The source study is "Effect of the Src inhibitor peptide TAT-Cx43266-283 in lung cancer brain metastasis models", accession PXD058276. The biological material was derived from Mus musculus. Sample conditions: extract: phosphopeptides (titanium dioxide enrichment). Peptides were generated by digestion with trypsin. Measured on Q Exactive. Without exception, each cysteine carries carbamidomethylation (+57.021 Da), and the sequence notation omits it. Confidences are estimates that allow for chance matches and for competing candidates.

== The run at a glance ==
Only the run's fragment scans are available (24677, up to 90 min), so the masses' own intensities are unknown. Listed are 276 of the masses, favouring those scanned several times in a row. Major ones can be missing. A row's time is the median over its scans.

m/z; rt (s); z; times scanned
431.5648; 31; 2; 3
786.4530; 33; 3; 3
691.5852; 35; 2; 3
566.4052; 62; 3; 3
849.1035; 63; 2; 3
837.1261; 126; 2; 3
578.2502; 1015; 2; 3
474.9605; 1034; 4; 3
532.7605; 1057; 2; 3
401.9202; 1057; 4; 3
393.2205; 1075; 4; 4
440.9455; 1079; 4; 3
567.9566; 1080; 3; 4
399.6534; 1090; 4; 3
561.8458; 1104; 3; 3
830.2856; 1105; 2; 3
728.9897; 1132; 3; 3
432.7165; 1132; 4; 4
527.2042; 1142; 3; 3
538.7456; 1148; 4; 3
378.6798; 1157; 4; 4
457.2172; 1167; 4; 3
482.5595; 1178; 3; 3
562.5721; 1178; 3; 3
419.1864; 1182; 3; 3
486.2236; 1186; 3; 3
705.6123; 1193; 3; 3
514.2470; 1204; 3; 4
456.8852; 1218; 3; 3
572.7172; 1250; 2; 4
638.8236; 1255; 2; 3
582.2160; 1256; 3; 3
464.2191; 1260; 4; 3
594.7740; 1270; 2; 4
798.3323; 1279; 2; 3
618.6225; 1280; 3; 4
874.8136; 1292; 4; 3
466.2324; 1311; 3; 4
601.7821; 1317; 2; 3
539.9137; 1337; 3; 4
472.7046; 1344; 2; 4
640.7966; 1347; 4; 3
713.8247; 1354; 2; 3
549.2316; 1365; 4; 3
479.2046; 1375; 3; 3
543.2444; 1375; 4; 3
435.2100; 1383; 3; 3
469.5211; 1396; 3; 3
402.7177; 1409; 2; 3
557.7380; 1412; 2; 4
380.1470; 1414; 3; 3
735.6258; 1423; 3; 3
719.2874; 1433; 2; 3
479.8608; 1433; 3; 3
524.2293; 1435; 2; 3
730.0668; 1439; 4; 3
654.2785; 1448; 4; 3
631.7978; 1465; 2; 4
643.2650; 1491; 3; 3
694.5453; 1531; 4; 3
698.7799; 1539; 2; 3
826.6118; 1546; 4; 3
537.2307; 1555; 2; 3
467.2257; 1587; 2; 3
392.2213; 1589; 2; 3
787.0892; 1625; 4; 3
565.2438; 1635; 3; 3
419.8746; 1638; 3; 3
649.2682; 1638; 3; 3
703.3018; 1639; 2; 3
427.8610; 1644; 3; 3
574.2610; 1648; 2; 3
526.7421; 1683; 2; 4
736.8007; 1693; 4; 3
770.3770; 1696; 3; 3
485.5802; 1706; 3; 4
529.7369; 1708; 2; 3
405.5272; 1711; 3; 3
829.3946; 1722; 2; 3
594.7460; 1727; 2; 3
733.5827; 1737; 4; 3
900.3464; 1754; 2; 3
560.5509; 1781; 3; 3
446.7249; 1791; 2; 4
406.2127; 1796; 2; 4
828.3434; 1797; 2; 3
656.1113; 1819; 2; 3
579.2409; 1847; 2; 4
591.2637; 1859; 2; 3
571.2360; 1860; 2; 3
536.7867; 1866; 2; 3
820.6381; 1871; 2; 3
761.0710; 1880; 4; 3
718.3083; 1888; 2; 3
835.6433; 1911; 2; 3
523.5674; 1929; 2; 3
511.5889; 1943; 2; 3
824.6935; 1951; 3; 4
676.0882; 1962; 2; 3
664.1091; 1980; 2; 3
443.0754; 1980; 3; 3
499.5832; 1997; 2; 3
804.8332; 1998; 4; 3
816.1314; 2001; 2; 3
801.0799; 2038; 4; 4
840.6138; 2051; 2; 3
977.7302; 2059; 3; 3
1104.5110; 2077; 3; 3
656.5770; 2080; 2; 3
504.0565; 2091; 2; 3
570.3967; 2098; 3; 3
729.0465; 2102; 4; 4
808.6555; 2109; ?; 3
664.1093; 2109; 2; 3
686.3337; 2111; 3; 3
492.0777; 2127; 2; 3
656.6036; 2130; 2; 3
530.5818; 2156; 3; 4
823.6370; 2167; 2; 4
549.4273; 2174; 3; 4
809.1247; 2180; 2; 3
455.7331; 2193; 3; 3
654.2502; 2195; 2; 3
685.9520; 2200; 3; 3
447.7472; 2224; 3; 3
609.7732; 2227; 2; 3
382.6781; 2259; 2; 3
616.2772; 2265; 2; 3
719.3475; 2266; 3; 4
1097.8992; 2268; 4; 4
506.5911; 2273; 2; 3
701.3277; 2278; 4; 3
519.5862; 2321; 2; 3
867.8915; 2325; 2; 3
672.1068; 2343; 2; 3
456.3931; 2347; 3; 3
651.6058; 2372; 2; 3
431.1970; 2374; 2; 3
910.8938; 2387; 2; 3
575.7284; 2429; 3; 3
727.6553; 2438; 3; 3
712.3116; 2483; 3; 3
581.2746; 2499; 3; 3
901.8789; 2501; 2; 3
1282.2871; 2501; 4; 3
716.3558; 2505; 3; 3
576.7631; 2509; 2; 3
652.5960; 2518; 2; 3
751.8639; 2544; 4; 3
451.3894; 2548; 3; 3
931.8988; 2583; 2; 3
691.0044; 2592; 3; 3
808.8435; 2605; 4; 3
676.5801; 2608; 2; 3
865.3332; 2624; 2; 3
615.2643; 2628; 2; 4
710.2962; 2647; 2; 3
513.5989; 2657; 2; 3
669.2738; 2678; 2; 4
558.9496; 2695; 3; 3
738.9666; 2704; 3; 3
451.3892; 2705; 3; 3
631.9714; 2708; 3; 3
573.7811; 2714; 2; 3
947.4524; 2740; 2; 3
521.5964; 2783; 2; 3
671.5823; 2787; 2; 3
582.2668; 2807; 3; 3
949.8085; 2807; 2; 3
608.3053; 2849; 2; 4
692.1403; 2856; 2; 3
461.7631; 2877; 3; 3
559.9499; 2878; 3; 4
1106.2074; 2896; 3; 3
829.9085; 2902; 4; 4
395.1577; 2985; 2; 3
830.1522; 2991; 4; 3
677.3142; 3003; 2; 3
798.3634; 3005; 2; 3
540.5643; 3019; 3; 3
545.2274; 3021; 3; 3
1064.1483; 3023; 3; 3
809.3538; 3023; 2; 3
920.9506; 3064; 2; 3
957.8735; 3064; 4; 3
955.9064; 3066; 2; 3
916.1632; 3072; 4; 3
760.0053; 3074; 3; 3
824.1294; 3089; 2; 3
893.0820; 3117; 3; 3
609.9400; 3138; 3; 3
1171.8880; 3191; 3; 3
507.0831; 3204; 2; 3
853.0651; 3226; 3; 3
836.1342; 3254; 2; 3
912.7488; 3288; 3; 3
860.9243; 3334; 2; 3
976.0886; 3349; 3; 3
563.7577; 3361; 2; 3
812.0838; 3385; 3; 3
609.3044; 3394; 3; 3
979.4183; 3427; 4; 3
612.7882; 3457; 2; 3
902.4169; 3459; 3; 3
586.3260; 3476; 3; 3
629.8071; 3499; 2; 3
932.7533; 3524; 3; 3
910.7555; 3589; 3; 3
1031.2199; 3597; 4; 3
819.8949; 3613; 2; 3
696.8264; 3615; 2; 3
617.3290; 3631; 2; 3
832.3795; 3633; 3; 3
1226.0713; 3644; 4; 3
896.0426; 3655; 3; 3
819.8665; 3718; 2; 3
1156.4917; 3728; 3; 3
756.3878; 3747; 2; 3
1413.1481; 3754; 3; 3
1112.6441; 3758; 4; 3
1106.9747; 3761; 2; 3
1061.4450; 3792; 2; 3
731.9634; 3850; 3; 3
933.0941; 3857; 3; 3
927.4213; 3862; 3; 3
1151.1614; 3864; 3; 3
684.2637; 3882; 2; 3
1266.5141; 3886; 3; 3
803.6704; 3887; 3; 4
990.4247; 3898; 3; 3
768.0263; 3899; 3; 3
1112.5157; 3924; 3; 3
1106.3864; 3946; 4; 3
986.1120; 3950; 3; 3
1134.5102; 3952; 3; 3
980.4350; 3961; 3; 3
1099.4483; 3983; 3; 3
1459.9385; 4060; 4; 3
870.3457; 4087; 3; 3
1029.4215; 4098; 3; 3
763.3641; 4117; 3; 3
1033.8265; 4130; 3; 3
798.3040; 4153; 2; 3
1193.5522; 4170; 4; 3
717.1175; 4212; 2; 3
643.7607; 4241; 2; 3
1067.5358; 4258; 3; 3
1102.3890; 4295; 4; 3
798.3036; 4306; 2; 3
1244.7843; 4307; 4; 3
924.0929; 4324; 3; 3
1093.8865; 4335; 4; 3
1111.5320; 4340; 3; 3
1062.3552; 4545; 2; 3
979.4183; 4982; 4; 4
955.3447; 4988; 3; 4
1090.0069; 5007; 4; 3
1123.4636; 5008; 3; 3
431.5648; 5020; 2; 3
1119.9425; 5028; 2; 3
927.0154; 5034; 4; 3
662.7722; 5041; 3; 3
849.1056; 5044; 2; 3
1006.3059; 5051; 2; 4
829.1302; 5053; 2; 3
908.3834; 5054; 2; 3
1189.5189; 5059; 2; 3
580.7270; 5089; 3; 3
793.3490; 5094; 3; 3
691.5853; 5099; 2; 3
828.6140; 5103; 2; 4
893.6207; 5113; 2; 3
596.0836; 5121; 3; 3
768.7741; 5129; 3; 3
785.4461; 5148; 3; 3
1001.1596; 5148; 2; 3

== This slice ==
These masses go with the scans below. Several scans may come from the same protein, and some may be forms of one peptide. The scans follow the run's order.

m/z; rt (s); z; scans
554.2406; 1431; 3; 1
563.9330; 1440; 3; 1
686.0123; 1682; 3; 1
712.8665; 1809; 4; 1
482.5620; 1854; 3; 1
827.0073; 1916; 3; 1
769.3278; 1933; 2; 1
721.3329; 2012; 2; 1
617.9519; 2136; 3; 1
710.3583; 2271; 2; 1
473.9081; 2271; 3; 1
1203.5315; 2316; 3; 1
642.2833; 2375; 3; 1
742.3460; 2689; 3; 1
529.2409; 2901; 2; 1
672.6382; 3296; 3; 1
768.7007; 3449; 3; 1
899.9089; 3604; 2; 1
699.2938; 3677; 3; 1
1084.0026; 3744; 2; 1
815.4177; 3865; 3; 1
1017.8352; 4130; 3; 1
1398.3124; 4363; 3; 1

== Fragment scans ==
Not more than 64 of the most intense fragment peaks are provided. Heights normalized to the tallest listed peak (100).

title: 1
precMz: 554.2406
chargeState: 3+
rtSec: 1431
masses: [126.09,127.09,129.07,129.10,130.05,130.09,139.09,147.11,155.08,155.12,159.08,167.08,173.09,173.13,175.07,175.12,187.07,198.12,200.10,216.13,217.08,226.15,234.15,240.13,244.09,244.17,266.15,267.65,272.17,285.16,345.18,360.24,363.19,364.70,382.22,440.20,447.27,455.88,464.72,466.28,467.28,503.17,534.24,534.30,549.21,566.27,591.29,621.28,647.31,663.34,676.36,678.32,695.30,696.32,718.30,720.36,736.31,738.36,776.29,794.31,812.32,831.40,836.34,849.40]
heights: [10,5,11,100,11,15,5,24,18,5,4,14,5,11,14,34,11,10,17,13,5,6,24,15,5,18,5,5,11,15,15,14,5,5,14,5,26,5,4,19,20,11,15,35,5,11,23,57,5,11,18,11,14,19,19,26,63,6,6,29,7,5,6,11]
Candidates, best first:
- KSS[+79.9663]PSTGSLDSGNESK, favoured, 75%
- KS[+79.9663]SPSTGSLDSGNESK, outside chance, 20%
Annotated peaks under the best match: [(129.10, "y1-H2O"), (130.09, "y1-NH3"), (147.11, "y1"), (173.09, "y3-H2O 2+"), (198.12, "b2-H2O"), (216.13, "b2"), (234.15, "y2"), (285.16, "b3-H3PO4"), (345.18, "y3-H2O"), (363.19, "y3"), (549.21, "b5-H2O"), (621.28, "y6"), (718.30, "y7-H2O"), (736.31, "y7"), (794.31, "b8-H2O"), (812.32, "b8")]

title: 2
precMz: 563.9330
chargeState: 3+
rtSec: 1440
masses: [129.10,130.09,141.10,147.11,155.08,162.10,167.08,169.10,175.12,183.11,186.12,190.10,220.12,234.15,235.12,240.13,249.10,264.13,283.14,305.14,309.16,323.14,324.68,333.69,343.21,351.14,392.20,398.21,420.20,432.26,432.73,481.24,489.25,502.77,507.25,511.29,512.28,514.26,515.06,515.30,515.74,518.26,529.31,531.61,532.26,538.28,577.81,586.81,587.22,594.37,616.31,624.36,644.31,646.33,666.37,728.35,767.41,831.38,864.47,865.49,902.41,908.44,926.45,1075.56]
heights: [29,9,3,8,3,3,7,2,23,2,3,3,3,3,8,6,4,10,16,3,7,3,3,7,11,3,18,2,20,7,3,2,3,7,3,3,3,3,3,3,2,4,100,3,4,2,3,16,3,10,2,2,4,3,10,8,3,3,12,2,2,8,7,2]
Candidates, best first:
- PGQHPAAS[+79.9663]PTHPGTVR, secure, 99%
Annotated peaks: [(141.10, "int PA-CO"), (155.08, "b2"), (169.10, "int PA"), (175.12, "y1"), (235.12, "int HP"), (240.13, "int PAA"), (283.14, "b3"), (323.14, "int GQH"), (324.68, "y6-H2O 2+"), (333.69, "y6 2+"), (392.20, "a4"), (420.20, "b4"), (432.26, "y4"), (432.73, "y8 2+"), (502.77, "y10-H3PO4 2+"), (511.29, "y5-H2O"), (512.28, "y5-NH3"), (529.31, "y5"), (532.26, "b11-H3PO4 2+"), (538.28, "y11-H3PO4 2+"), (586.81, "y12-H3PO4 2+"), (666.37, "y6"), (728.35, "b8-H3PO4"), (767.41, "y7"), (864.47, "y8"), (926.45, "b10-H3PO4"), (1075.56, "y11-H3PO4")]

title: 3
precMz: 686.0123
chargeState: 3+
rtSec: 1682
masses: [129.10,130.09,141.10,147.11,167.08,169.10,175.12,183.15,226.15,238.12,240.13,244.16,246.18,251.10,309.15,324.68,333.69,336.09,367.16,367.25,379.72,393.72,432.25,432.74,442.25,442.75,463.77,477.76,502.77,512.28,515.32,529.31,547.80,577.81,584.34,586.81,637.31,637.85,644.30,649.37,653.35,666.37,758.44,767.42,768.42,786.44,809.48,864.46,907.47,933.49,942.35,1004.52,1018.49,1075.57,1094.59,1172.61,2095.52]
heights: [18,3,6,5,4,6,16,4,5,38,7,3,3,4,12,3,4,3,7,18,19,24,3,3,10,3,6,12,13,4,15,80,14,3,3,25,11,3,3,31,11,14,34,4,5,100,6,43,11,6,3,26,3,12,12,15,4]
Relative to scan 2, the neutral mass is about 366.24 Da heavier. Shared peaks include scan 2's y1, y4, y5, y6, y6 2+, y7, y8 and y8 2+. Shifted by that mass: scan 2's b3 to 649.37 (b6 here), b4 to 786.44 (b7 here).
Candidates, best first:
- PIRPGQHPAAS[+79.9663]PTHPGTVR, secure, 99%
Annotated peaks: [(141.10, "int PA-CO"), (169.10, "int PA"), (175.12, "y1"), (183.15, "a2"), (240.13, "int PAA"), (324.68, "y6-H2O 2+"), (333.69, "y6 2+"), (336.09, "int AS[+79.9663]P"), (367.25, "b3"), (393.72, "b7 2+"), (432.25, "y4"), (432.74, "y8 2+"), (442.25, "b8 2+"), (477.76, "b9 2+"), (502.77, "y10-H3PO4 2+"), (512.28, "y5-NH3"), (529.31, "y5"), (547.80, "b11-H3PO4 2+"), (586.81, "y12-H3PO4 2+"), (649.37, "b6"), (653.35, "parent-H3PO4 3+"), (666.37, "y6"), (758.44, "a7"), (767.42, "y7"), (768.42, "b7-H2O"), (786.44, "b7"), (864.46, "y8"), (933.49, "y9-H3PO4"), (1004.52, "y10-H3PO4"), (1075.57, "y11-H3PO4"), (1094.59, "b11-H3PO4"), (1172.61, "y12-H3PO4")]

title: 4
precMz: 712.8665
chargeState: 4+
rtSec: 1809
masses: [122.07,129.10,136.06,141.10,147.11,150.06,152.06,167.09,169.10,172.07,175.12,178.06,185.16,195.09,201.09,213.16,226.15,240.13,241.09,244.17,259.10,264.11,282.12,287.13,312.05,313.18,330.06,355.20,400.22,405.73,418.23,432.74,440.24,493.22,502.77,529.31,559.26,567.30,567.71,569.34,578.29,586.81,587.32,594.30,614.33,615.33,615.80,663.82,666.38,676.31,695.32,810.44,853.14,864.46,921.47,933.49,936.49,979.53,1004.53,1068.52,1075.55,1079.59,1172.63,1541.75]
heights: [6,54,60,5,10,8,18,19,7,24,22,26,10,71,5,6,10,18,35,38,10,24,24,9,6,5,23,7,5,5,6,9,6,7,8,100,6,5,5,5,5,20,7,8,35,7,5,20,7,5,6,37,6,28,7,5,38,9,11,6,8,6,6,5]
Relative to scan 3, the neutral mass is about 792.42 Da heavier. Recurring here: that scan's y1, y5, y8 and y8 2+.
Candidates, best first:
- GHSAQIAKPIRPGQHPAAS[+79.9663]PTHPGTVR, probable, 90%
Annotated peaks: [(167.09, "a2"), (175.12, "y1"), (195.09, "b2"), (240.13, "int PAA"), (264.11, "b3-H2O"), (282.12, "b3"), (287.13, "int SAQ"), (313.18, "int AQI"), (355.20, "int PGTV"), (400.22, "int SAQI"), (432.74, "y8 2+"), (502.77, "y10-H3PO4 2+"), (529.31, "y5"), (586.81, "y12-H3PO4 2+"), (594.30, "b6"), (695.32, "y13-H2O 2+"), (864.46, "y8"), (933.49, "y9-H3PO4"), (979.53, "y19-H3PO4 2+"), (1004.53, "y10-H3PO4"), (1075.55, "y11-H3PO4"), (1172.63, "y12-H3PO4")]

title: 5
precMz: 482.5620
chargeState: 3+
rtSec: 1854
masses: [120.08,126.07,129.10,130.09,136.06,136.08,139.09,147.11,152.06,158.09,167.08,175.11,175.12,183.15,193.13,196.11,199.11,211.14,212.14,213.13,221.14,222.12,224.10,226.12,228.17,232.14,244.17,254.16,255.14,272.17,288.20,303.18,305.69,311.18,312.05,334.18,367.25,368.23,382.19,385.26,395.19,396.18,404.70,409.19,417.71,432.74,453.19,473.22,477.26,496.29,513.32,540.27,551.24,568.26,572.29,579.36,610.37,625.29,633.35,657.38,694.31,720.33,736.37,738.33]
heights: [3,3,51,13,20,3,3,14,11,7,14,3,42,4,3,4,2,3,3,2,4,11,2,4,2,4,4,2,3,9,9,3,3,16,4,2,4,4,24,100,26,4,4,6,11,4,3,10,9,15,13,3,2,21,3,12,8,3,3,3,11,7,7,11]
Candidates, best first:
- GPRPCTS[+79.9663]PQPLR, favoured, 75%
- GPRPCT[+79.9663]SPQPLR, outside chance, 25%
Annotated peaks under the best match: [(158.09, "y1-NH3"), (175.12, "y1"), (183.15, "int PL-CO"), (193.13, "y3 2+"), (196.11, "b4-NH3 2+"), (211.14, "int PL"), (226.12, "int PQ"), (254.16, "int PR"), (288.20, "y2"), (305.69, "y5 2+"), (311.18, "b3"), (367.25, "y3-H2O"), (368.23, "y3-NH3"), (385.26, "y3"), (496.29, "y4-NH3"), (513.32, "y4"), (540.27, "a5"), (551.24, "b5-NH3"), (568.26, "b5"), (610.37, "y5"), (738.33, "b7-H3PO4")]

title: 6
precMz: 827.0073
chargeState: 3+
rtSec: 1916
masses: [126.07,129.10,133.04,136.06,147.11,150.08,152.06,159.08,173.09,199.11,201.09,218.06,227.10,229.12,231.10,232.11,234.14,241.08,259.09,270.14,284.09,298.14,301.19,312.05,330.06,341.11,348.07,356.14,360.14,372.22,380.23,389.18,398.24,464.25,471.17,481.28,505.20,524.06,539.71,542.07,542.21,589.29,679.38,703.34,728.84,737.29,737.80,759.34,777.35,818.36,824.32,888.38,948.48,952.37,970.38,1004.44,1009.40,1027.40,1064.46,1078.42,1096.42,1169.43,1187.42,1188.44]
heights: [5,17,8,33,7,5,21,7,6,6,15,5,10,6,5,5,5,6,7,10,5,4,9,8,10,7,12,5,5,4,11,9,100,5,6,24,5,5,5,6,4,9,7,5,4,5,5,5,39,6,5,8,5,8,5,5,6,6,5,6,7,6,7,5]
Candidates, best first:
- EGDGASHTSQGCVESAEPTT[+79.9663]PPGK, probable, 90%
Annotated peaks: [(129.10, "y1-H2O"), (133.04, "C(cam) immonium"), (147.11, "y1"), (159.08, "a2"), (173.09, "int AE-CO"), (199.11, "int PT"), (201.09, "int AE"), (218.06, "int GC"), (227.10, "int EP"), (229.12, "int VE"), (284.09, "b3-H2O"), (298.14, "int AEP"), (301.19, "y3"), (341.11, "b4-H2O"), (380.23, "y4-H2O"), (389.18, "y7 2+"), (398.24, "y4"), (481.28, "y5-H3PO4"), (505.20, "b11-H2O 2+"), (679.38, "y7-H3PO4"), (737.29, "b8-H2O"), (759.34, "y7-H2O"), (777.35, "y7"), (824.32, "b9-H2O"), (888.38, "y8-H2O"), (952.37, "b10-H2O"), (970.38, "b10"), (1009.40, "b11-H2O"), (1027.40, "b11"), (1064.46, "y10"), (1169.43, "b12-H2O"), (1187.42, "b12")]

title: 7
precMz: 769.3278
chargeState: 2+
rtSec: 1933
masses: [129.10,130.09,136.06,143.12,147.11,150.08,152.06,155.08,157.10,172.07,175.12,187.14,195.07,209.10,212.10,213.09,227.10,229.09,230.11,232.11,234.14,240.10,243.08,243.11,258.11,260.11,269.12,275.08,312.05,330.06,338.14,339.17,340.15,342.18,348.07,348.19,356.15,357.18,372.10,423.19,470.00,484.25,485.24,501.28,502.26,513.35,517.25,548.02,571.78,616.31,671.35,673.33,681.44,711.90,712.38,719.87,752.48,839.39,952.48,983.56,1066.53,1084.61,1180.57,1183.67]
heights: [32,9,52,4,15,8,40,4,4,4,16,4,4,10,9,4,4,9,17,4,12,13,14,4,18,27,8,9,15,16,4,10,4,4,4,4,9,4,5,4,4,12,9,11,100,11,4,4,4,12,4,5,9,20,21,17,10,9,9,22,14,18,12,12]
Candidates, best first:
- VCNGGIS[+79.9663]PGNPGNSK, secure, 99%
Annotated peaks: [(129.10, "y1-H2O"), (130.09, "y1-NH3"), (147.11, "y1"), (229.09, "int NGG"), (232.11, "a2"), (234.14, "y2"), (260.11, "b2"), (269.12, "int PGN"), (342.18, "int NGGI"), (348.19, "y3"), (356.15, "int PGNS"), (484.25, "y5-H2O"), (485.24, "y5-NH3"), (502.26, "y5"), (616.31, "y6"), (673.33, "y7"), (839.39, "y9-H3PO4"), (952.48, "y10-H3PO4"), (1066.53, "y12-H3PO4"), (1180.57, "y13-H3PO4")]

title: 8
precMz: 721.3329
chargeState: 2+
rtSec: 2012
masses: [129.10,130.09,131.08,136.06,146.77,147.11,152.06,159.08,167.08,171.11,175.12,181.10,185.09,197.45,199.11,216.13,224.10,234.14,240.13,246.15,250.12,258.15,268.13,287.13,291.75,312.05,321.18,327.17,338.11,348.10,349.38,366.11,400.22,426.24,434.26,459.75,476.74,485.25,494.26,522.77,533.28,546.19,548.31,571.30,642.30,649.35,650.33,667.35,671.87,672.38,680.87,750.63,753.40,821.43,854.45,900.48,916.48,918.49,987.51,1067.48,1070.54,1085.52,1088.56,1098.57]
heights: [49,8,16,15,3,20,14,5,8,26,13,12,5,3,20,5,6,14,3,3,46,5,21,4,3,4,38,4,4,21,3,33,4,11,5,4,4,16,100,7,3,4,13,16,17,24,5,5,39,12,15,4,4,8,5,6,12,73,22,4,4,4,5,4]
Candidates, best first:
- SAPTS[+79.9663]PTATNISSK, secure, 99%
Annotated peaks: [(129.10, "y1-H2O"), (130.09, "y1-NH3"), (131.08, "a2"), (147.11, "y1"), (159.08, "b2"), (171.11, "int PT-CO"), (181.10, "int PT-H2O"), (199.11, "int PT"), (216.13, "y2-H2O"), (234.14, "y2"), (287.13, "int ATN"), (321.18, "y3"), (348.10, "int PTS[+79.9663]-H2O"), (366.11, "int PTS[+79.9663]"), (400.22, "int ATNI"), (434.26, "y4"), (459.75, "y9 2+"), (494.26, "y10-H3PO4 2+"), (548.31, "y5"), (642.30, "y12 2+"), (649.35, "y6"), (821.43, "y8"), (900.48, "y9-H2O"), (918.49, "y9"), (987.51, "y10-H3PO4"), (1067.48, "y10-H2O"), (1088.56, "y11-H3PO4")]

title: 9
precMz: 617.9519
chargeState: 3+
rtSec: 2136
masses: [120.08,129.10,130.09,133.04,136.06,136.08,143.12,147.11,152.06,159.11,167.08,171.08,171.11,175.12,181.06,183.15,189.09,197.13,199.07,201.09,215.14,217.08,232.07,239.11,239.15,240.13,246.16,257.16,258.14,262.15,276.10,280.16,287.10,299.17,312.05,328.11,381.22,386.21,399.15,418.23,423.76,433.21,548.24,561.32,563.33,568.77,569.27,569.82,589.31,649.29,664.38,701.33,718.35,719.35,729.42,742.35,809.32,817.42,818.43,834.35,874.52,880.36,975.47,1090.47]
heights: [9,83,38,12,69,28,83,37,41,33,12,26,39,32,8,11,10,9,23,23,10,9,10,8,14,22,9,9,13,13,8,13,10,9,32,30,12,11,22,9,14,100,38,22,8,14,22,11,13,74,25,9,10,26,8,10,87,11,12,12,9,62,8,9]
Candidates, best first:
- GLQKPAS[+79.9663]PLACTDGNSR, secure, 99%
Annotated peaks: [(133.04, "C(cam) immonium"), (143.12, "a2"), (171.11, "b2"), (175.12, "y1"), (262.15, "y2"), (287.10, "int DGN"), (299.17, "b3"), (381.22, "b8-H3PO4 2+"), (433.21, "y4"), (548.24, "y5"), (649.29, "y6"), (664.38, "b7-H3PO4"), (809.32, "y7"), (874.52, "b9-H3PO4"), (880.36, "y8")]

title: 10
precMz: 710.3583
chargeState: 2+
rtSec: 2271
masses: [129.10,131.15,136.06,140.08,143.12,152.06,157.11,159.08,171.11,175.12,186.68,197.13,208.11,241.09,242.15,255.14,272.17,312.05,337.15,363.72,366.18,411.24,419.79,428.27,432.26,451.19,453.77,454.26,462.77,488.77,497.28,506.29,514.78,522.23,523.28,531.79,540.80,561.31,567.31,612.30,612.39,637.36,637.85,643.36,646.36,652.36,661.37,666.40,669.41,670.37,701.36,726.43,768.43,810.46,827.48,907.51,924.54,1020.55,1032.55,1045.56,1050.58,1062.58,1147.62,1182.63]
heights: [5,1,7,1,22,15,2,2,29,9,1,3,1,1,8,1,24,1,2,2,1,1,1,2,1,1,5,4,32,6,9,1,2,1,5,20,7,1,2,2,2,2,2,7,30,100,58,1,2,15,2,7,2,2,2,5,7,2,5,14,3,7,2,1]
Candidates, best first:
- GLASS[+79.9663]PTGGALRPR, probable, 90%
- GLAS[+79.9663]SPTGGALRPR, outside chance, 10%
Annotated peaks under the best match: [(143.12, "a2"), (157.11, "y1-H2O"), (159.08, "int AS"), (171.11, "b2"), (175.12, "y1"), (242.15, "b3"), (255.14, "y2-NH3"), (272.17, "y2"), (363.72, "y7 2+"), (411.24, "y3-NH3"), (428.27, "y3"), (453.77, "y9-H2O 2+"), (454.26, "y9-NH3 2+"), (462.77, "y9 2+"), (497.28, "y10-H3PO4 2+"), (540.80, "y11-H3PO4 2+"), (612.39, "y5"), (661.37, "parent-H3PO4 2+"), (669.41, "y6"), (701.36, "parent-H2O 2+"), (726.43, "y7"), (810.46, "y8-NH3"), (827.48, "y8"), (907.51, "y9-NH3"), (924.54, "y9"), (1050.58, "b12-H3PO4"), (1147.62, "b13-H3PO4")]

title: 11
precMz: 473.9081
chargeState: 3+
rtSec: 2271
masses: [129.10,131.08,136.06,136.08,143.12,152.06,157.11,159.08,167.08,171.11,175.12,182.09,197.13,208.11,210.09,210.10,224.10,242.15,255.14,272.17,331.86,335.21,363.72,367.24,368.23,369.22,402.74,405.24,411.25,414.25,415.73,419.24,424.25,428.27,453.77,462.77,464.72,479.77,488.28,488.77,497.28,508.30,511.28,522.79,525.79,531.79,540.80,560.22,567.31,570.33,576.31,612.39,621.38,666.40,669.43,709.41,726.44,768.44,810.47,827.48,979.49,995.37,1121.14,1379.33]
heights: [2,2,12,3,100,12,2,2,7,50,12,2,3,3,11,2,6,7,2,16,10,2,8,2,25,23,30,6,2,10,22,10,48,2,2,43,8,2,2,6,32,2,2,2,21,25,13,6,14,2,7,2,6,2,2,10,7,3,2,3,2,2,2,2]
The same neutral mass as scan 10, at another charge and at about the same time. Recurring here: that scan's y1, y2, y3, y5, y7, y7 2+, y8 and y9 2+.
Candidates, best first:
- GLASS[+79.9663]PTGGALRPR, secure, 98%
Annotated peaks: [(131.08, "int AS-CO"), (143.12, "a2"), (157.11, "y1-H2O"), (159.08, "int AS"), (171.11, "b2"), (175.12, "y1"), (242.15, "b3"), (255.14, "y2-NH3"), (272.17, "y2"), (335.21, "y6 2+"), (363.72, "y7 2+"), (405.24, "y8-H2O 2+"), (411.25, "y3-NH3"), (414.25, "y8 2+"), (428.27, "y3"), (453.77, "y9-H2O 2+"), (462.77, "y9 2+"), (497.28, "y10-H3PO4 2+"), (525.79, "b12-H3PO4 2+"), (540.80, "y11-H3PO4 2+"), (576.31, "y12-H3PO4 2+"), (612.39, "y5"), (709.41, "y7-NH3"), (726.44, "y7"), (810.47, "y8-NH3"), (827.48, "y8")]

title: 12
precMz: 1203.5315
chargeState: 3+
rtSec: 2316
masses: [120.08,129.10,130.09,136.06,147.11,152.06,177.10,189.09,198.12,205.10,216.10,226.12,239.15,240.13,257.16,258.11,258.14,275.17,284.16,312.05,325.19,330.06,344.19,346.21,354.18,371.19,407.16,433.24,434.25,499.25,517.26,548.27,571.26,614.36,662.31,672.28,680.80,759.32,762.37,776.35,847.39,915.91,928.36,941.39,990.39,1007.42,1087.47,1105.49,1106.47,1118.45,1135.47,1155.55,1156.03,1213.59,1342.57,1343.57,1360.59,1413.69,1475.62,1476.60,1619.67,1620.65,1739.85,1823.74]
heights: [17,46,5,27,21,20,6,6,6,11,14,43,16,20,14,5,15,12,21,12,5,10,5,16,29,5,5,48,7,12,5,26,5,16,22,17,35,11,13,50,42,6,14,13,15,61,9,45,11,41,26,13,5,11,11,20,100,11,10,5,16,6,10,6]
Candidates, best first:
- TSLSQKPLNNNSEGDAEGFGSDPQQCANNDSAQK, secure, 99%
Annotated peaks: [(120.08, "F immonium"), (129.10, "y1-H2O"), (130.09, "y1-NH3"), (147.11, "y1"), (177.10, "int GF-CO"), (189.09, "b2"), (198.12, "int PQ-CO"), (205.10, "int GF"), (216.10, "int SQ"), (226.12, "int PQ"), (257.16, "y2-H2O"), (258.11, "int AEG"), (258.14, "y2-NH3"), (275.17, "y2"), (284.16, "b3-H2O"), (325.19, "int PLN"), (344.19, "int SQK"), (346.21, "y3"), (354.18, "int PQQ"), (371.19, "b4-H2O"), (433.24, "y4"), (499.25, "b5-H2O"), (517.26, "b5"), (548.27, "y5"), (662.31, "y6"), (672.28, "y12-NH3 2+"), (680.80, "y12 2+"), (759.32, "y7-NH3"), (776.35, "y7"), (847.39, "y8"), (990.39, "y9-NH3"), (1007.42, "y9"), (1118.45, "y10-NH3"), (1135.47, "y10"), (1342.57, "y12-H2O"), (1343.57, "y12-NH3"), (1360.59, "y12"), (1413.69, "b13"), (1475.62, "y13"), (1619.67, "y15"), (1823.74, "y17")]

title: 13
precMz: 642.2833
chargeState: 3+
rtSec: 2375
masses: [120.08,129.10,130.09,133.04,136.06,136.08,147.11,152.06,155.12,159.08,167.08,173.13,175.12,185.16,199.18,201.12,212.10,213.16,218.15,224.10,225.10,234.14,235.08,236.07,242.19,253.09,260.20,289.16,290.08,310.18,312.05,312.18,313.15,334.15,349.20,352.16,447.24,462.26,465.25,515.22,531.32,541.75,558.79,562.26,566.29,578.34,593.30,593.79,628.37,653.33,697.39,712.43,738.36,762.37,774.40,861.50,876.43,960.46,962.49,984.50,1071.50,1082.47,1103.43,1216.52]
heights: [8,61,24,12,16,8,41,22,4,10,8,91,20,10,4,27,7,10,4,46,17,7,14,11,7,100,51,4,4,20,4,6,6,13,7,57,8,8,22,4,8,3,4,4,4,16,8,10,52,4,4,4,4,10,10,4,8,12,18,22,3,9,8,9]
Candidates, best first:
- DHVLLCEGEDS[+79.9663]KSDLK, probable, 95%
Annotated peaks: [(129.10, "y1-H2O"), (130.09, "y1-NH3"), (133.04, "C(cam) immonium"), (147.11, "y1"), (225.10, "a2"), (235.08, "b2-H2O"), (242.19, "y2-H2O"), (253.09, "b2"), (260.20, "y2"), (334.15, "b3-H2O"), (352.16, "b3"), (447.24, "b4-H2O"), (462.26, "y4"), (465.25, "b4"), (578.34, "b5"), (738.36, "b6"), (774.40, "y7-H3PO4"), (960.46, "y9-H3PO4")]

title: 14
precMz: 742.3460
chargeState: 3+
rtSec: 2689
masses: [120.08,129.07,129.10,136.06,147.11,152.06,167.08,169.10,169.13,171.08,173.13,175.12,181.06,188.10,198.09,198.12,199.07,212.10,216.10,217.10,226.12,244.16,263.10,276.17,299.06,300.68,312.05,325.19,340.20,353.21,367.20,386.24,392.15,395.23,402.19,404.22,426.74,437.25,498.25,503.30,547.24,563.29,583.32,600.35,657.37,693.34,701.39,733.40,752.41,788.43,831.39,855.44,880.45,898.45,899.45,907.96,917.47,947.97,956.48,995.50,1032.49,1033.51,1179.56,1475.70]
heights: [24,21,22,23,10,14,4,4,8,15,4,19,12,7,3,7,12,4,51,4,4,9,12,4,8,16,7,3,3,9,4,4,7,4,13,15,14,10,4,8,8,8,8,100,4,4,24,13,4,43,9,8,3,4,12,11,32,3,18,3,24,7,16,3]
Candidates, best first:
- TNPPGGKGS[+79.9663]GIFDESTPVQTR, secure, 99%
Annotated peaks: [(120.08, "F immonium"), (175.12, "y1"), (188.10, "a2"), (198.09, "b2-H2O"), (199.07, "b2-NH3"), (212.10, "int NP"), (216.10, "b2"), (217.10, "b2 isotope"), (263.10, "int FD"), (276.17, "y2"), (300.68, "y5 2+"), (325.19, "int PVQ"), (340.20, "int PGGK"), (392.15, "int FDE"), (404.22, "y3"), (437.25, "int PPGGK"), (503.30, "y4"), (583.32, "y5-NH3"), (600.35, "y5"), (701.39, "y6"), (788.43, "y7"), (899.45, "y8-H2O"), (907.96, "y18-H3PO4 2+"), (917.47, "y8"), (956.48, "y19-H3PO4 2+"), (1032.49, "y9"), (1179.56, "y10")]

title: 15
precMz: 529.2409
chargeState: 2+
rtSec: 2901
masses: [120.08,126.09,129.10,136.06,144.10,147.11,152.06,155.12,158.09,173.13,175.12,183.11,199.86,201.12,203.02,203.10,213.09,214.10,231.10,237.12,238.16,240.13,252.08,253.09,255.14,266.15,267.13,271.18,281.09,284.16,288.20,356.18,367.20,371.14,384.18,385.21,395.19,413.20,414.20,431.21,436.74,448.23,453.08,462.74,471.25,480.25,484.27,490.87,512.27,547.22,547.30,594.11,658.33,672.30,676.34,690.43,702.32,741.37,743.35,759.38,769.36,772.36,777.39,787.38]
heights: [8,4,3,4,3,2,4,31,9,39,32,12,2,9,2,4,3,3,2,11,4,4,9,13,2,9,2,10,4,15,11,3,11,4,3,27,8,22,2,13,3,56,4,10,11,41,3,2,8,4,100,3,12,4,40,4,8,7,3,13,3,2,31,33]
Candidates, best first:
- S[+79.9663]LTEVCLR, secure, 98%
Annotated peaks: [(158.09, "y1-NH3"), (175.12, "y1"), (183.11, "b2-H3PO4"), (203.10, "int TE-CO"), (213.09, "int TE-H2O"), (231.10, "int TE"), (253.09, "a2"), (271.18, "y2-NH3"), (281.09, "b2"), (284.16, "b3-H3PO4"), (288.20, "y2"), (413.20, "b4-H3PO4"), (431.21, "y3-NH3"), (436.74, "y7-H2O 2+"), (448.23, "y3"), (480.25, "parent-H3PO4 2+"), (512.27, "b5-H3PO4"), (547.30, "y4"), (658.33, "y5-H2O"), (672.30, "b6-H3PO4"), (676.34, "y5"), (759.38, "y6-H2O"), (777.39, "y6")]

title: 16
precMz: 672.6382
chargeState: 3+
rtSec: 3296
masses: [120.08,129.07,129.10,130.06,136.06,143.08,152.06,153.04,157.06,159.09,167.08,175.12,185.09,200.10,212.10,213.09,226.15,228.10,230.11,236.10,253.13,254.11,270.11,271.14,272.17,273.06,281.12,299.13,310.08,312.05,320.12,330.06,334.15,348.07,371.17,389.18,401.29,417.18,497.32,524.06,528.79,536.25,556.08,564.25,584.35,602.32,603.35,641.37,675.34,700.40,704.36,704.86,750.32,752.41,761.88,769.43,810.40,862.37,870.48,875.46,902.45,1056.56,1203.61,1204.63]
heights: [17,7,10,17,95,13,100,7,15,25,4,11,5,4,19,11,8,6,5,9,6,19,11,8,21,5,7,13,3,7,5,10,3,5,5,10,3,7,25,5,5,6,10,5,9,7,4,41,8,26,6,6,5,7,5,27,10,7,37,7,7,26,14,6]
Candidates, best first:
- AASS[+79.9663]PDGFFWTQGSPKPR, favoured, 80%
- AAS[+79.9663]SPDGFFWTQGSPKPR, outside chance, 20%
Annotated peaks under the best match: [(120.08, "F immonium"), (143.08, "b2"), (159.09, "W immonium"), (167.08, "int SP-H2O"), (175.12, "y1"), (185.09, "int SP"), (212.10, "b3-H2O"), (213.09, "int PD"), (226.15, "int PK"), (230.11, "b3"), (270.11, "int PDG"), (272.17, "y2"), (299.13, "b4-H3PO4"), (320.12, "int DGF"), (334.15, "int FW"), (417.18, "int PDGF"), (497.32, "y4"), (528.79, "y9 2+"), (564.25, "int PDGFF"), (584.35, "y5"), (602.32, "y10 2+"), (641.37, "y6"), (704.36, "y12 2+"), (704.86, "y12 2+ isotope"), (750.32, "int PDGFFW"), (752.41, "y7-NH3"), (761.88, "y13 2+"), (769.43, "y7"), (810.40, "y14 2+"), (862.37, "b9-H3PO4"), (870.48, "y8"), (1056.56, "y9"), (1203.61, "y10")]

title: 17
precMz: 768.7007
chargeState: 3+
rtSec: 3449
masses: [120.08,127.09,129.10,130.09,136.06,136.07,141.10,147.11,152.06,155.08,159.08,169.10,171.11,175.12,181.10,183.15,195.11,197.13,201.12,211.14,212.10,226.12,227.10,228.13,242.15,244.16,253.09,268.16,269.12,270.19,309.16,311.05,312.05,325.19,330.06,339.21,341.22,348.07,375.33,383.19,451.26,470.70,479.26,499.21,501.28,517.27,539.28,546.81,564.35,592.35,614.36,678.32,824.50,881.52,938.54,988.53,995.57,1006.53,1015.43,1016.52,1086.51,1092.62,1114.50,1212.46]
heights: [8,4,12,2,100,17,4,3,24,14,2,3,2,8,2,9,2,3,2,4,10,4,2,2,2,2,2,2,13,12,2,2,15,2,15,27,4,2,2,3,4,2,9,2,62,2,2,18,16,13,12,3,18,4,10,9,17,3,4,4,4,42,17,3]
Candidates, best first:
- RLS[+79.9663]PPGGSGS[+79.9663]GVPGGGPLLPTAGR, uncertain, 60%
- RLS[+79.9663]PPGGS[+79.9663]GSGVPGGGPLLPTAGR, outside chance, 25%
- other, outside chance, 15%
Annotated peaks under the best match: [(127.09, "b2-NH3 2+"), (155.08, "int PG"), (175.12, "y1"), (183.15, "int PL-CO"), (195.11, "int PP"), (197.13, "int VP"), (211.14, "int PL"), (212.10, "int PGG"), (268.16, "int GPL"), (269.12, "int PGGG"), (270.19, "b2"), (309.16, "int PPGG"), (325.19, "int GGPL"), (339.21, "b3-H3PO4"), (479.26, "int PGGGPL"), (501.28, "y5"), (546.81, "y12 2+"), (614.36, "y6"), (824.50, "y8"), (881.52, "y9"), (938.54, "y10"), (995.57, "y11"), (1015.43, "b11-H3PO4"), (1092.62, "y12"), (1114.50, "b12-H3PO4"), (1212.46, "b12")]

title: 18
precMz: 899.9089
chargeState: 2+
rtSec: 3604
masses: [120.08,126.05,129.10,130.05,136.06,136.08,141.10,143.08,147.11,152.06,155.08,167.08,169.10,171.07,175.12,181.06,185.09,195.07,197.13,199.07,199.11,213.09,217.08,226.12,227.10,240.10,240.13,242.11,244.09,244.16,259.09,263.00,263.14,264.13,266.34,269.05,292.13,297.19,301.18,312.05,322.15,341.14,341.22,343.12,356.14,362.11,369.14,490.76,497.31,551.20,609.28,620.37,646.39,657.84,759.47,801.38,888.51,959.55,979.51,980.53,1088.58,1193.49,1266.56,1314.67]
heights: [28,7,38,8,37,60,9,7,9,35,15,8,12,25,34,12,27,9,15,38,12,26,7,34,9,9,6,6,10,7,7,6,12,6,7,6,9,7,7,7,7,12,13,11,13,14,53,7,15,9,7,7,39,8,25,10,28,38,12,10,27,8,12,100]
Candidates, best first:
- S[+79.9663]TSEPEEAELSLSLAR, probable, 85%
- ST[+79.9663]SEPEEAELSLSLAR, outside chance, 10%
Annotated peaks under the best match: [(171.07, "b2-H3PO4"), (175.12, "y1"), (269.05, "b2"), (356.14, "int EPE"), (646.39, "y6"), (657.84, "y12 2+"), (759.47, "y7"), (888.51, "y8"), (959.55, "y9"), (1088.58, "y10"), (1314.67, "y12")]

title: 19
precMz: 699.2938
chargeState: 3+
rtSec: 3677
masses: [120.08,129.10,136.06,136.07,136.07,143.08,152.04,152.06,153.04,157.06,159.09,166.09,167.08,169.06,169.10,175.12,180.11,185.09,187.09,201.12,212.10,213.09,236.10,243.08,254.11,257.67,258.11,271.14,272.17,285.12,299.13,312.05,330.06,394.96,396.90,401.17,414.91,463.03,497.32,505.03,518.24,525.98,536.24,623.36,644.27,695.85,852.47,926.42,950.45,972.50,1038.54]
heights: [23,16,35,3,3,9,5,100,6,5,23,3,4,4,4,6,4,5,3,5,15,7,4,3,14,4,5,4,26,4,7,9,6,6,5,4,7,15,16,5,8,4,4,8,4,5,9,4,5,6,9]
Candidates, best first:
- AASS[+79.9663]PDGFFWTQGS[+79.9663]PKPR, uncertain, 55%
- AAS[+79.9663]SPDGFFWTQGS[+79.9663]PKPR, outside chance, 35%
Annotated peaks under the best match: [(120.08, "F immonium"), (143.08, "b2"), (159.09, "W immonium"), (175.12, "y1"), (212.10, "b3-H2O"), (272.17, "y2"), (299.13, "b4-H3PO4"), (497.32, "y4"), (623.36, "y6-H3PO4"), (852.47, "y8-H3PO4"), (950.45, "y8"), (1038.54, "y9-H3PO4")]

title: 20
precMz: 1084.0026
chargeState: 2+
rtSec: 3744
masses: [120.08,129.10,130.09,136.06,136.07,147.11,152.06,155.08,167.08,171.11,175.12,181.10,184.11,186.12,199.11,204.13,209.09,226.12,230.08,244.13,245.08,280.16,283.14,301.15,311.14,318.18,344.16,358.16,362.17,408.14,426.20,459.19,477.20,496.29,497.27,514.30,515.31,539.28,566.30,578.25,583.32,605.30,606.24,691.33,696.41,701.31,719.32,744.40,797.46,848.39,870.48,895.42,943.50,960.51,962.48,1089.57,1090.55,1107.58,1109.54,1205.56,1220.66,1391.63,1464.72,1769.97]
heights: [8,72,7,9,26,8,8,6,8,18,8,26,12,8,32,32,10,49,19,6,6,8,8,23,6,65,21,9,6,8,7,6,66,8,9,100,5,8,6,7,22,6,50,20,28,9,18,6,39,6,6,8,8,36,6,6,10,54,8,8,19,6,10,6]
Candidates, best first:
- DKPTYDEIFYTLS[+79.9663]PVNGK, secure, 99%
Annotated peaks: [(120.08, "F immonium"), (129.10, "y1-H2O"), (130.09, "y1-NH3"), (136.07, "Y immonium"), (147.11, "y1"), (171.11, "int PT-CO"), (181.10, "int PT-H2O"), (186.12, "y2-H2O"), (199.11, "int PT"), (204.13, "y2"), (226.12, "b2-H2O"), (244.13, "b2"), (245.08, "int DE"), (301.15, "y3-NH3"), (311.14, "int FY"), (318.18, "y3"), (344.16, "int PTY-H2O"), (358.16, "int DEI"), (362.17, "int PTY"), (408.14, "int YDE"), (477.20, "int PTYD"), (497.27, "y5-NH3"), (514.30, "y5"), (583.32, "y6-H3PO4"), (605.30, "b5"), (606.24, "int PTYDE"), (696.41, "y7-H3PO4"), (719.32, "int PTYDEI"), (797.46, "y8-H3PO4"), (895.42, "y8"), (960.51, "y9-H3PO4"), (1107.58, "y10-H3PO4"), (1205.56, "y10"), (1220.66, "y11-H3PO4")]

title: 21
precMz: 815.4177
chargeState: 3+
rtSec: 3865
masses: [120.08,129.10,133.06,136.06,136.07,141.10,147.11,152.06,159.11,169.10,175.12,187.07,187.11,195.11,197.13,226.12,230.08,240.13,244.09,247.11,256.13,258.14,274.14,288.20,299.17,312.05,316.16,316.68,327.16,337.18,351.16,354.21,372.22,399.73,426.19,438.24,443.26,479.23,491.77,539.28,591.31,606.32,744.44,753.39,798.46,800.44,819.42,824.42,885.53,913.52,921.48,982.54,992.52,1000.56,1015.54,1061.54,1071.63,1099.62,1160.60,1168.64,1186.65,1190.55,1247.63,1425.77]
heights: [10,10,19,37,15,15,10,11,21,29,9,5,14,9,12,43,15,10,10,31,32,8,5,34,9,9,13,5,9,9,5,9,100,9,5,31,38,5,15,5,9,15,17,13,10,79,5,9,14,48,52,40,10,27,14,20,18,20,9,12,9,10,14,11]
Candidates, best first:
- [+42.0106]-AAPRPPPAISVSVS[+79.9663]APAFYAPQK, secure, 99%
Annotated peaks: [(120.08, "F immonium"), (129.10, "y1-H2O"), (136.07, "Y immonium"), (141.10, "int AP-CO"), (147.11, "y1"), (159.11, "int SV-CO"), (169.10, "int AP"), (187.11, "int SV"), (195.11, "int PP"), (226.12, "int PQ"), (240.13, "int APA"), (256.13, "int SVS-H2O"), (258.14, "y2-NH3"), (274.14, "int SVS"), (316.16, "int PAF"), (316.68, "b6 2+"), (354.21, "y3-H2O"), (372.22, "y3"), (438.24, "b4"), (443.26, "y4"), (479.23, "int PAFY"), (491.77, "b10-H2O 2+"), (606.32, "y5"), (753.39, "y6"), (800.44, "b8"), (824.42, "y7"), (885.53, "a9"), (913.52, "b9"), (921.48, "y8"), (982.54, "b10-H2O"), (992.52, "y9"), (1000.56, "b10"), (1061.54, "y10-H3PO4"), (1071.63, "a11"), (1099.62, "b11"), (1160.60, "y11-H3PO4"), (1168.64, "b12-H2O"), (1186.65, "b12"), (1247.63, "y12-H3PO4"), (1425.77, "b15-H3PO4")]

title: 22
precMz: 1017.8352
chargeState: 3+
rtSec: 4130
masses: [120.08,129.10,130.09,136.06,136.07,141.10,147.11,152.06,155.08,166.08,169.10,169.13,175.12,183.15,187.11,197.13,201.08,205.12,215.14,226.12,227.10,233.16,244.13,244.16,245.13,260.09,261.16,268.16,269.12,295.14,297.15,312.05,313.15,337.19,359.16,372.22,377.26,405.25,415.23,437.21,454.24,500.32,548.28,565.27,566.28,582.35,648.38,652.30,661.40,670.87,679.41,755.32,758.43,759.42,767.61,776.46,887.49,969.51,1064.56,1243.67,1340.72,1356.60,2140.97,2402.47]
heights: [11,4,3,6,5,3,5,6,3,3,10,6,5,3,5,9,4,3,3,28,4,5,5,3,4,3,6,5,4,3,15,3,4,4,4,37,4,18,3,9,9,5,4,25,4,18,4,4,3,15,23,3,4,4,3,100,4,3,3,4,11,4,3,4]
Candidates, best first:
- LFAPVPFPSGSTEDVS[+79.9663]PGGGPAQPPPLPQK, favoured, 65%
- LFAPVPFPS[+79.9663]GSTEDVSPGGGPAQPPPLPQK, outside chance, 10%
- LFAPVPFPSGS[+79.9663]TEDVSPGGGPAQPPPLPQK, outside chance, 10%
- other, outside chance, 15%
Annotated peaks under the best match: [(120.08, "F immonium"), (129.10, "y1-H2O"), (130.09, "y1-NH3"), (141.10, "int AP-CO"), (147.11, "y1"), (155.08, "int PG"), (169.10, "int AP"), (169.13, "int PV-CO"), (197.13, "int PV"), (226.12, "int QP"), (233.16, "a2"), (245.13, "int PF"), (261.16, "b2"), (268.16, "int APV"), (269.12, "int PGGG"), (297.15, "int PAQ"), (372.22, "y3"), (405.25, "int PPPL"), (415.23, "int FAPV"), (437.21, "int PGGGPA"), (582.35, "y5"), (670.87, "y14 2+"), (679.41, "y6"), (776.46, "y7"), (887.49, "y8-NH3"), (1243.67, "y13"), (1340.72, "y14")]

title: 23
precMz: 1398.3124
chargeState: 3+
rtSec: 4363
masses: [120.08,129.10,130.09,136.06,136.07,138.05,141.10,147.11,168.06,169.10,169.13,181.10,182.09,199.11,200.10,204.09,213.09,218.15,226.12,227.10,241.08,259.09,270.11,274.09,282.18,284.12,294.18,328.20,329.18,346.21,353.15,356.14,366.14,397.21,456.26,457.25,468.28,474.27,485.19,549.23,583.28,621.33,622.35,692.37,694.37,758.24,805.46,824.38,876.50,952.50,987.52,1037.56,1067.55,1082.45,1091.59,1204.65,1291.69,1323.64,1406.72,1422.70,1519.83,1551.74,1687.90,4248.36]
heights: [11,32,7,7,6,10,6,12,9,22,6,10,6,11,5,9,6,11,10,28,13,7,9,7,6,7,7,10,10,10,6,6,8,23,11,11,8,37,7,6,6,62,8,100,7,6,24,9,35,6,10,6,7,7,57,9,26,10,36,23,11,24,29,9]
Candidates, best first:
- KLPEPEEEIEEVEVS[+79.9663]EEEGEDPALDSLSQAIAFQQAK, secure, 99%
Annotated peaks: [(120.08, "F immonium"), (129.10, "y1-H2O"), (130.09, "y1-NH3"), (141.10, "int PA-CO"), (147.11, "y1"), (169.10, "int PA"), (199.11, "int PE-CO"), (200.10, "int QA"), (213.09, "int DP"), (218.15, "y2"), (227.10, "int PE"), (241.08, "int EE-H2O"), (259.09, "int EE"), (282.18, "int PAL"), (284.12, "int DPA"), (328.20, "y3-H2O"), (329.18, "y3-NH3"), (346.21, "y3"), (356.14, "int EPE"), (397.21, "int DPAL"), (456.26, "y4-H2O"), (457.25, "y4-NH3"), (468.28, "b4"), (474.27, "y4"), (485.19, "int EPEE"), (621.33, "y5"), (692.37, "y6"), (694.37, "b6"), (805.46, "y7"), (876.50, "y8"), (987.52, "y9-NH3"), (1091.59, "y10"), (1204.65, "y11"), (1291.69, "y12"), (1323.64, "b11"), (1406.72, "y13"), (1422.70, "b12"), (1519.83, "y14"), (1551.74, "b13"), (1687.90, "y16")]

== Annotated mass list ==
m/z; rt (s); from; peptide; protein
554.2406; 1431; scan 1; KSS[+79.9663]PSTGSLDSGNESK (site uncertain); Acap2
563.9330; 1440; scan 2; PGQHPAAS[+79.9663]PTHPGTVR; Kif5b
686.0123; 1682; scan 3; PIRPGQHPAAS[+79.9663]PTHPGTVR; Kif5b
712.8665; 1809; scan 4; GHSAQIAKPIRPGQHPAAS[+79.9663]PTHPGTVR; Kif5b
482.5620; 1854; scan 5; GPRPCTS[+79.9663]PQPLR (site uncertain); Prag1
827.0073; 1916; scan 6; EGDGASHTSQGCVESAEPTT[+79.9663]PPGK; Akap6
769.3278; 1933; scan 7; VCNGGIS[+79.9663]PGNPGNSK; Peak1
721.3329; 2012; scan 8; SAPTS[+79.9663]PTATNISSK; Peak1
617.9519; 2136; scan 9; GLQKPAS[+79.9663]PLACTDGNSR; Prag1
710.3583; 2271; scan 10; GLASS[+79.9663]PTGGALRPR (site uncertain); Prrt3
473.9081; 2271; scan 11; GLASS[+79.9663]PTGGALRPR; Prrt3
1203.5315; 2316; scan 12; TSLSQKPLNNNSEGDAEGFGSDPQQCANNDSAQK; Peak1
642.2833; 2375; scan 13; DHVLLCEGEDS[+79.9663]KSDLK; Jpt2
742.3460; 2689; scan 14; TNPPGGKGS[+79.9663]GIFDESTPVQTR; Jpt2
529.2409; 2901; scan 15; S[+79.9663]LTEVCLR; Prrt3
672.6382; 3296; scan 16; AASS[+79.9663]PDGFFWTQGSPKPR (site uncertain); Prag1
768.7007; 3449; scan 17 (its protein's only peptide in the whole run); RLS[+79.9663]PPGGSGS[+79.9663]GVPGGGPLLPTAGR (site uncertain); Nlgn2 (rests on one peptide)
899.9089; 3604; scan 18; S[+79.9663]TSEPEEAELSLSLAR (site uncertain); Lysmd2
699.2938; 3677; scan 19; AASS[+79.9663]PDGFFWTQGS[+79.9663]PKPR (site uncertain); Prag1
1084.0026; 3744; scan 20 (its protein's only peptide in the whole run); DKPTYDEIFYTLS[+79.9663]PVNGK; Ehd1 (rests on one peptide)
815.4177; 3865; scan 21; [+42.0106]-AAPRPPPAISVSVS[+79.9663]APAFYAPQK; Zyx
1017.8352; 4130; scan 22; LFAPVPFPSGSTEDVS[+79.9663]PGGGPAQPPPLPQK (site uncertain); Prag1
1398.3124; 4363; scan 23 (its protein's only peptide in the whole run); KLPEPEEEIEEVEVS[+79.9663]EEEGEDPALDSLSQAIAFQQAK; Zcrb1 (rests on one peptide)

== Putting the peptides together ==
- Scans 2, 3 and 4: 3 peptides of Kinesin-1 heavy chain (Kif5b, Q61768). These scans cover residues 915-941 of its 963 residues.
- Scans 5, 9, 16, 19 and 22: 4 peptides of Inactive tyrosine-protein kinase PRAG1 (Prag1, Q571I4). These scans cover residues 125-141, 203-214, 765-794 and 800-817 of its 1373 residues.
- Scans 7, 8 and 12: 3 peptides of Inactive tyrosine-protein kinase PEAK1 (Peak1, Q69Z38). These scans cover residues 109-142, 365-379 and 565-578 of its 1735 residues.
- Scans 10, 11 and 15: 2 peptides of Proline-rich transmembrane protein 3 (Prrt3, Q6PE13). These scans cover residues 829-842 and 865-872 of its 971 residues.
- Scans 13 and 14: 2 peptides of Jupiter microtubule associated homolog 2 (Jpt2, Q6PGH2). These scans cover residues 61-81 and 113-128 of its 190 residues.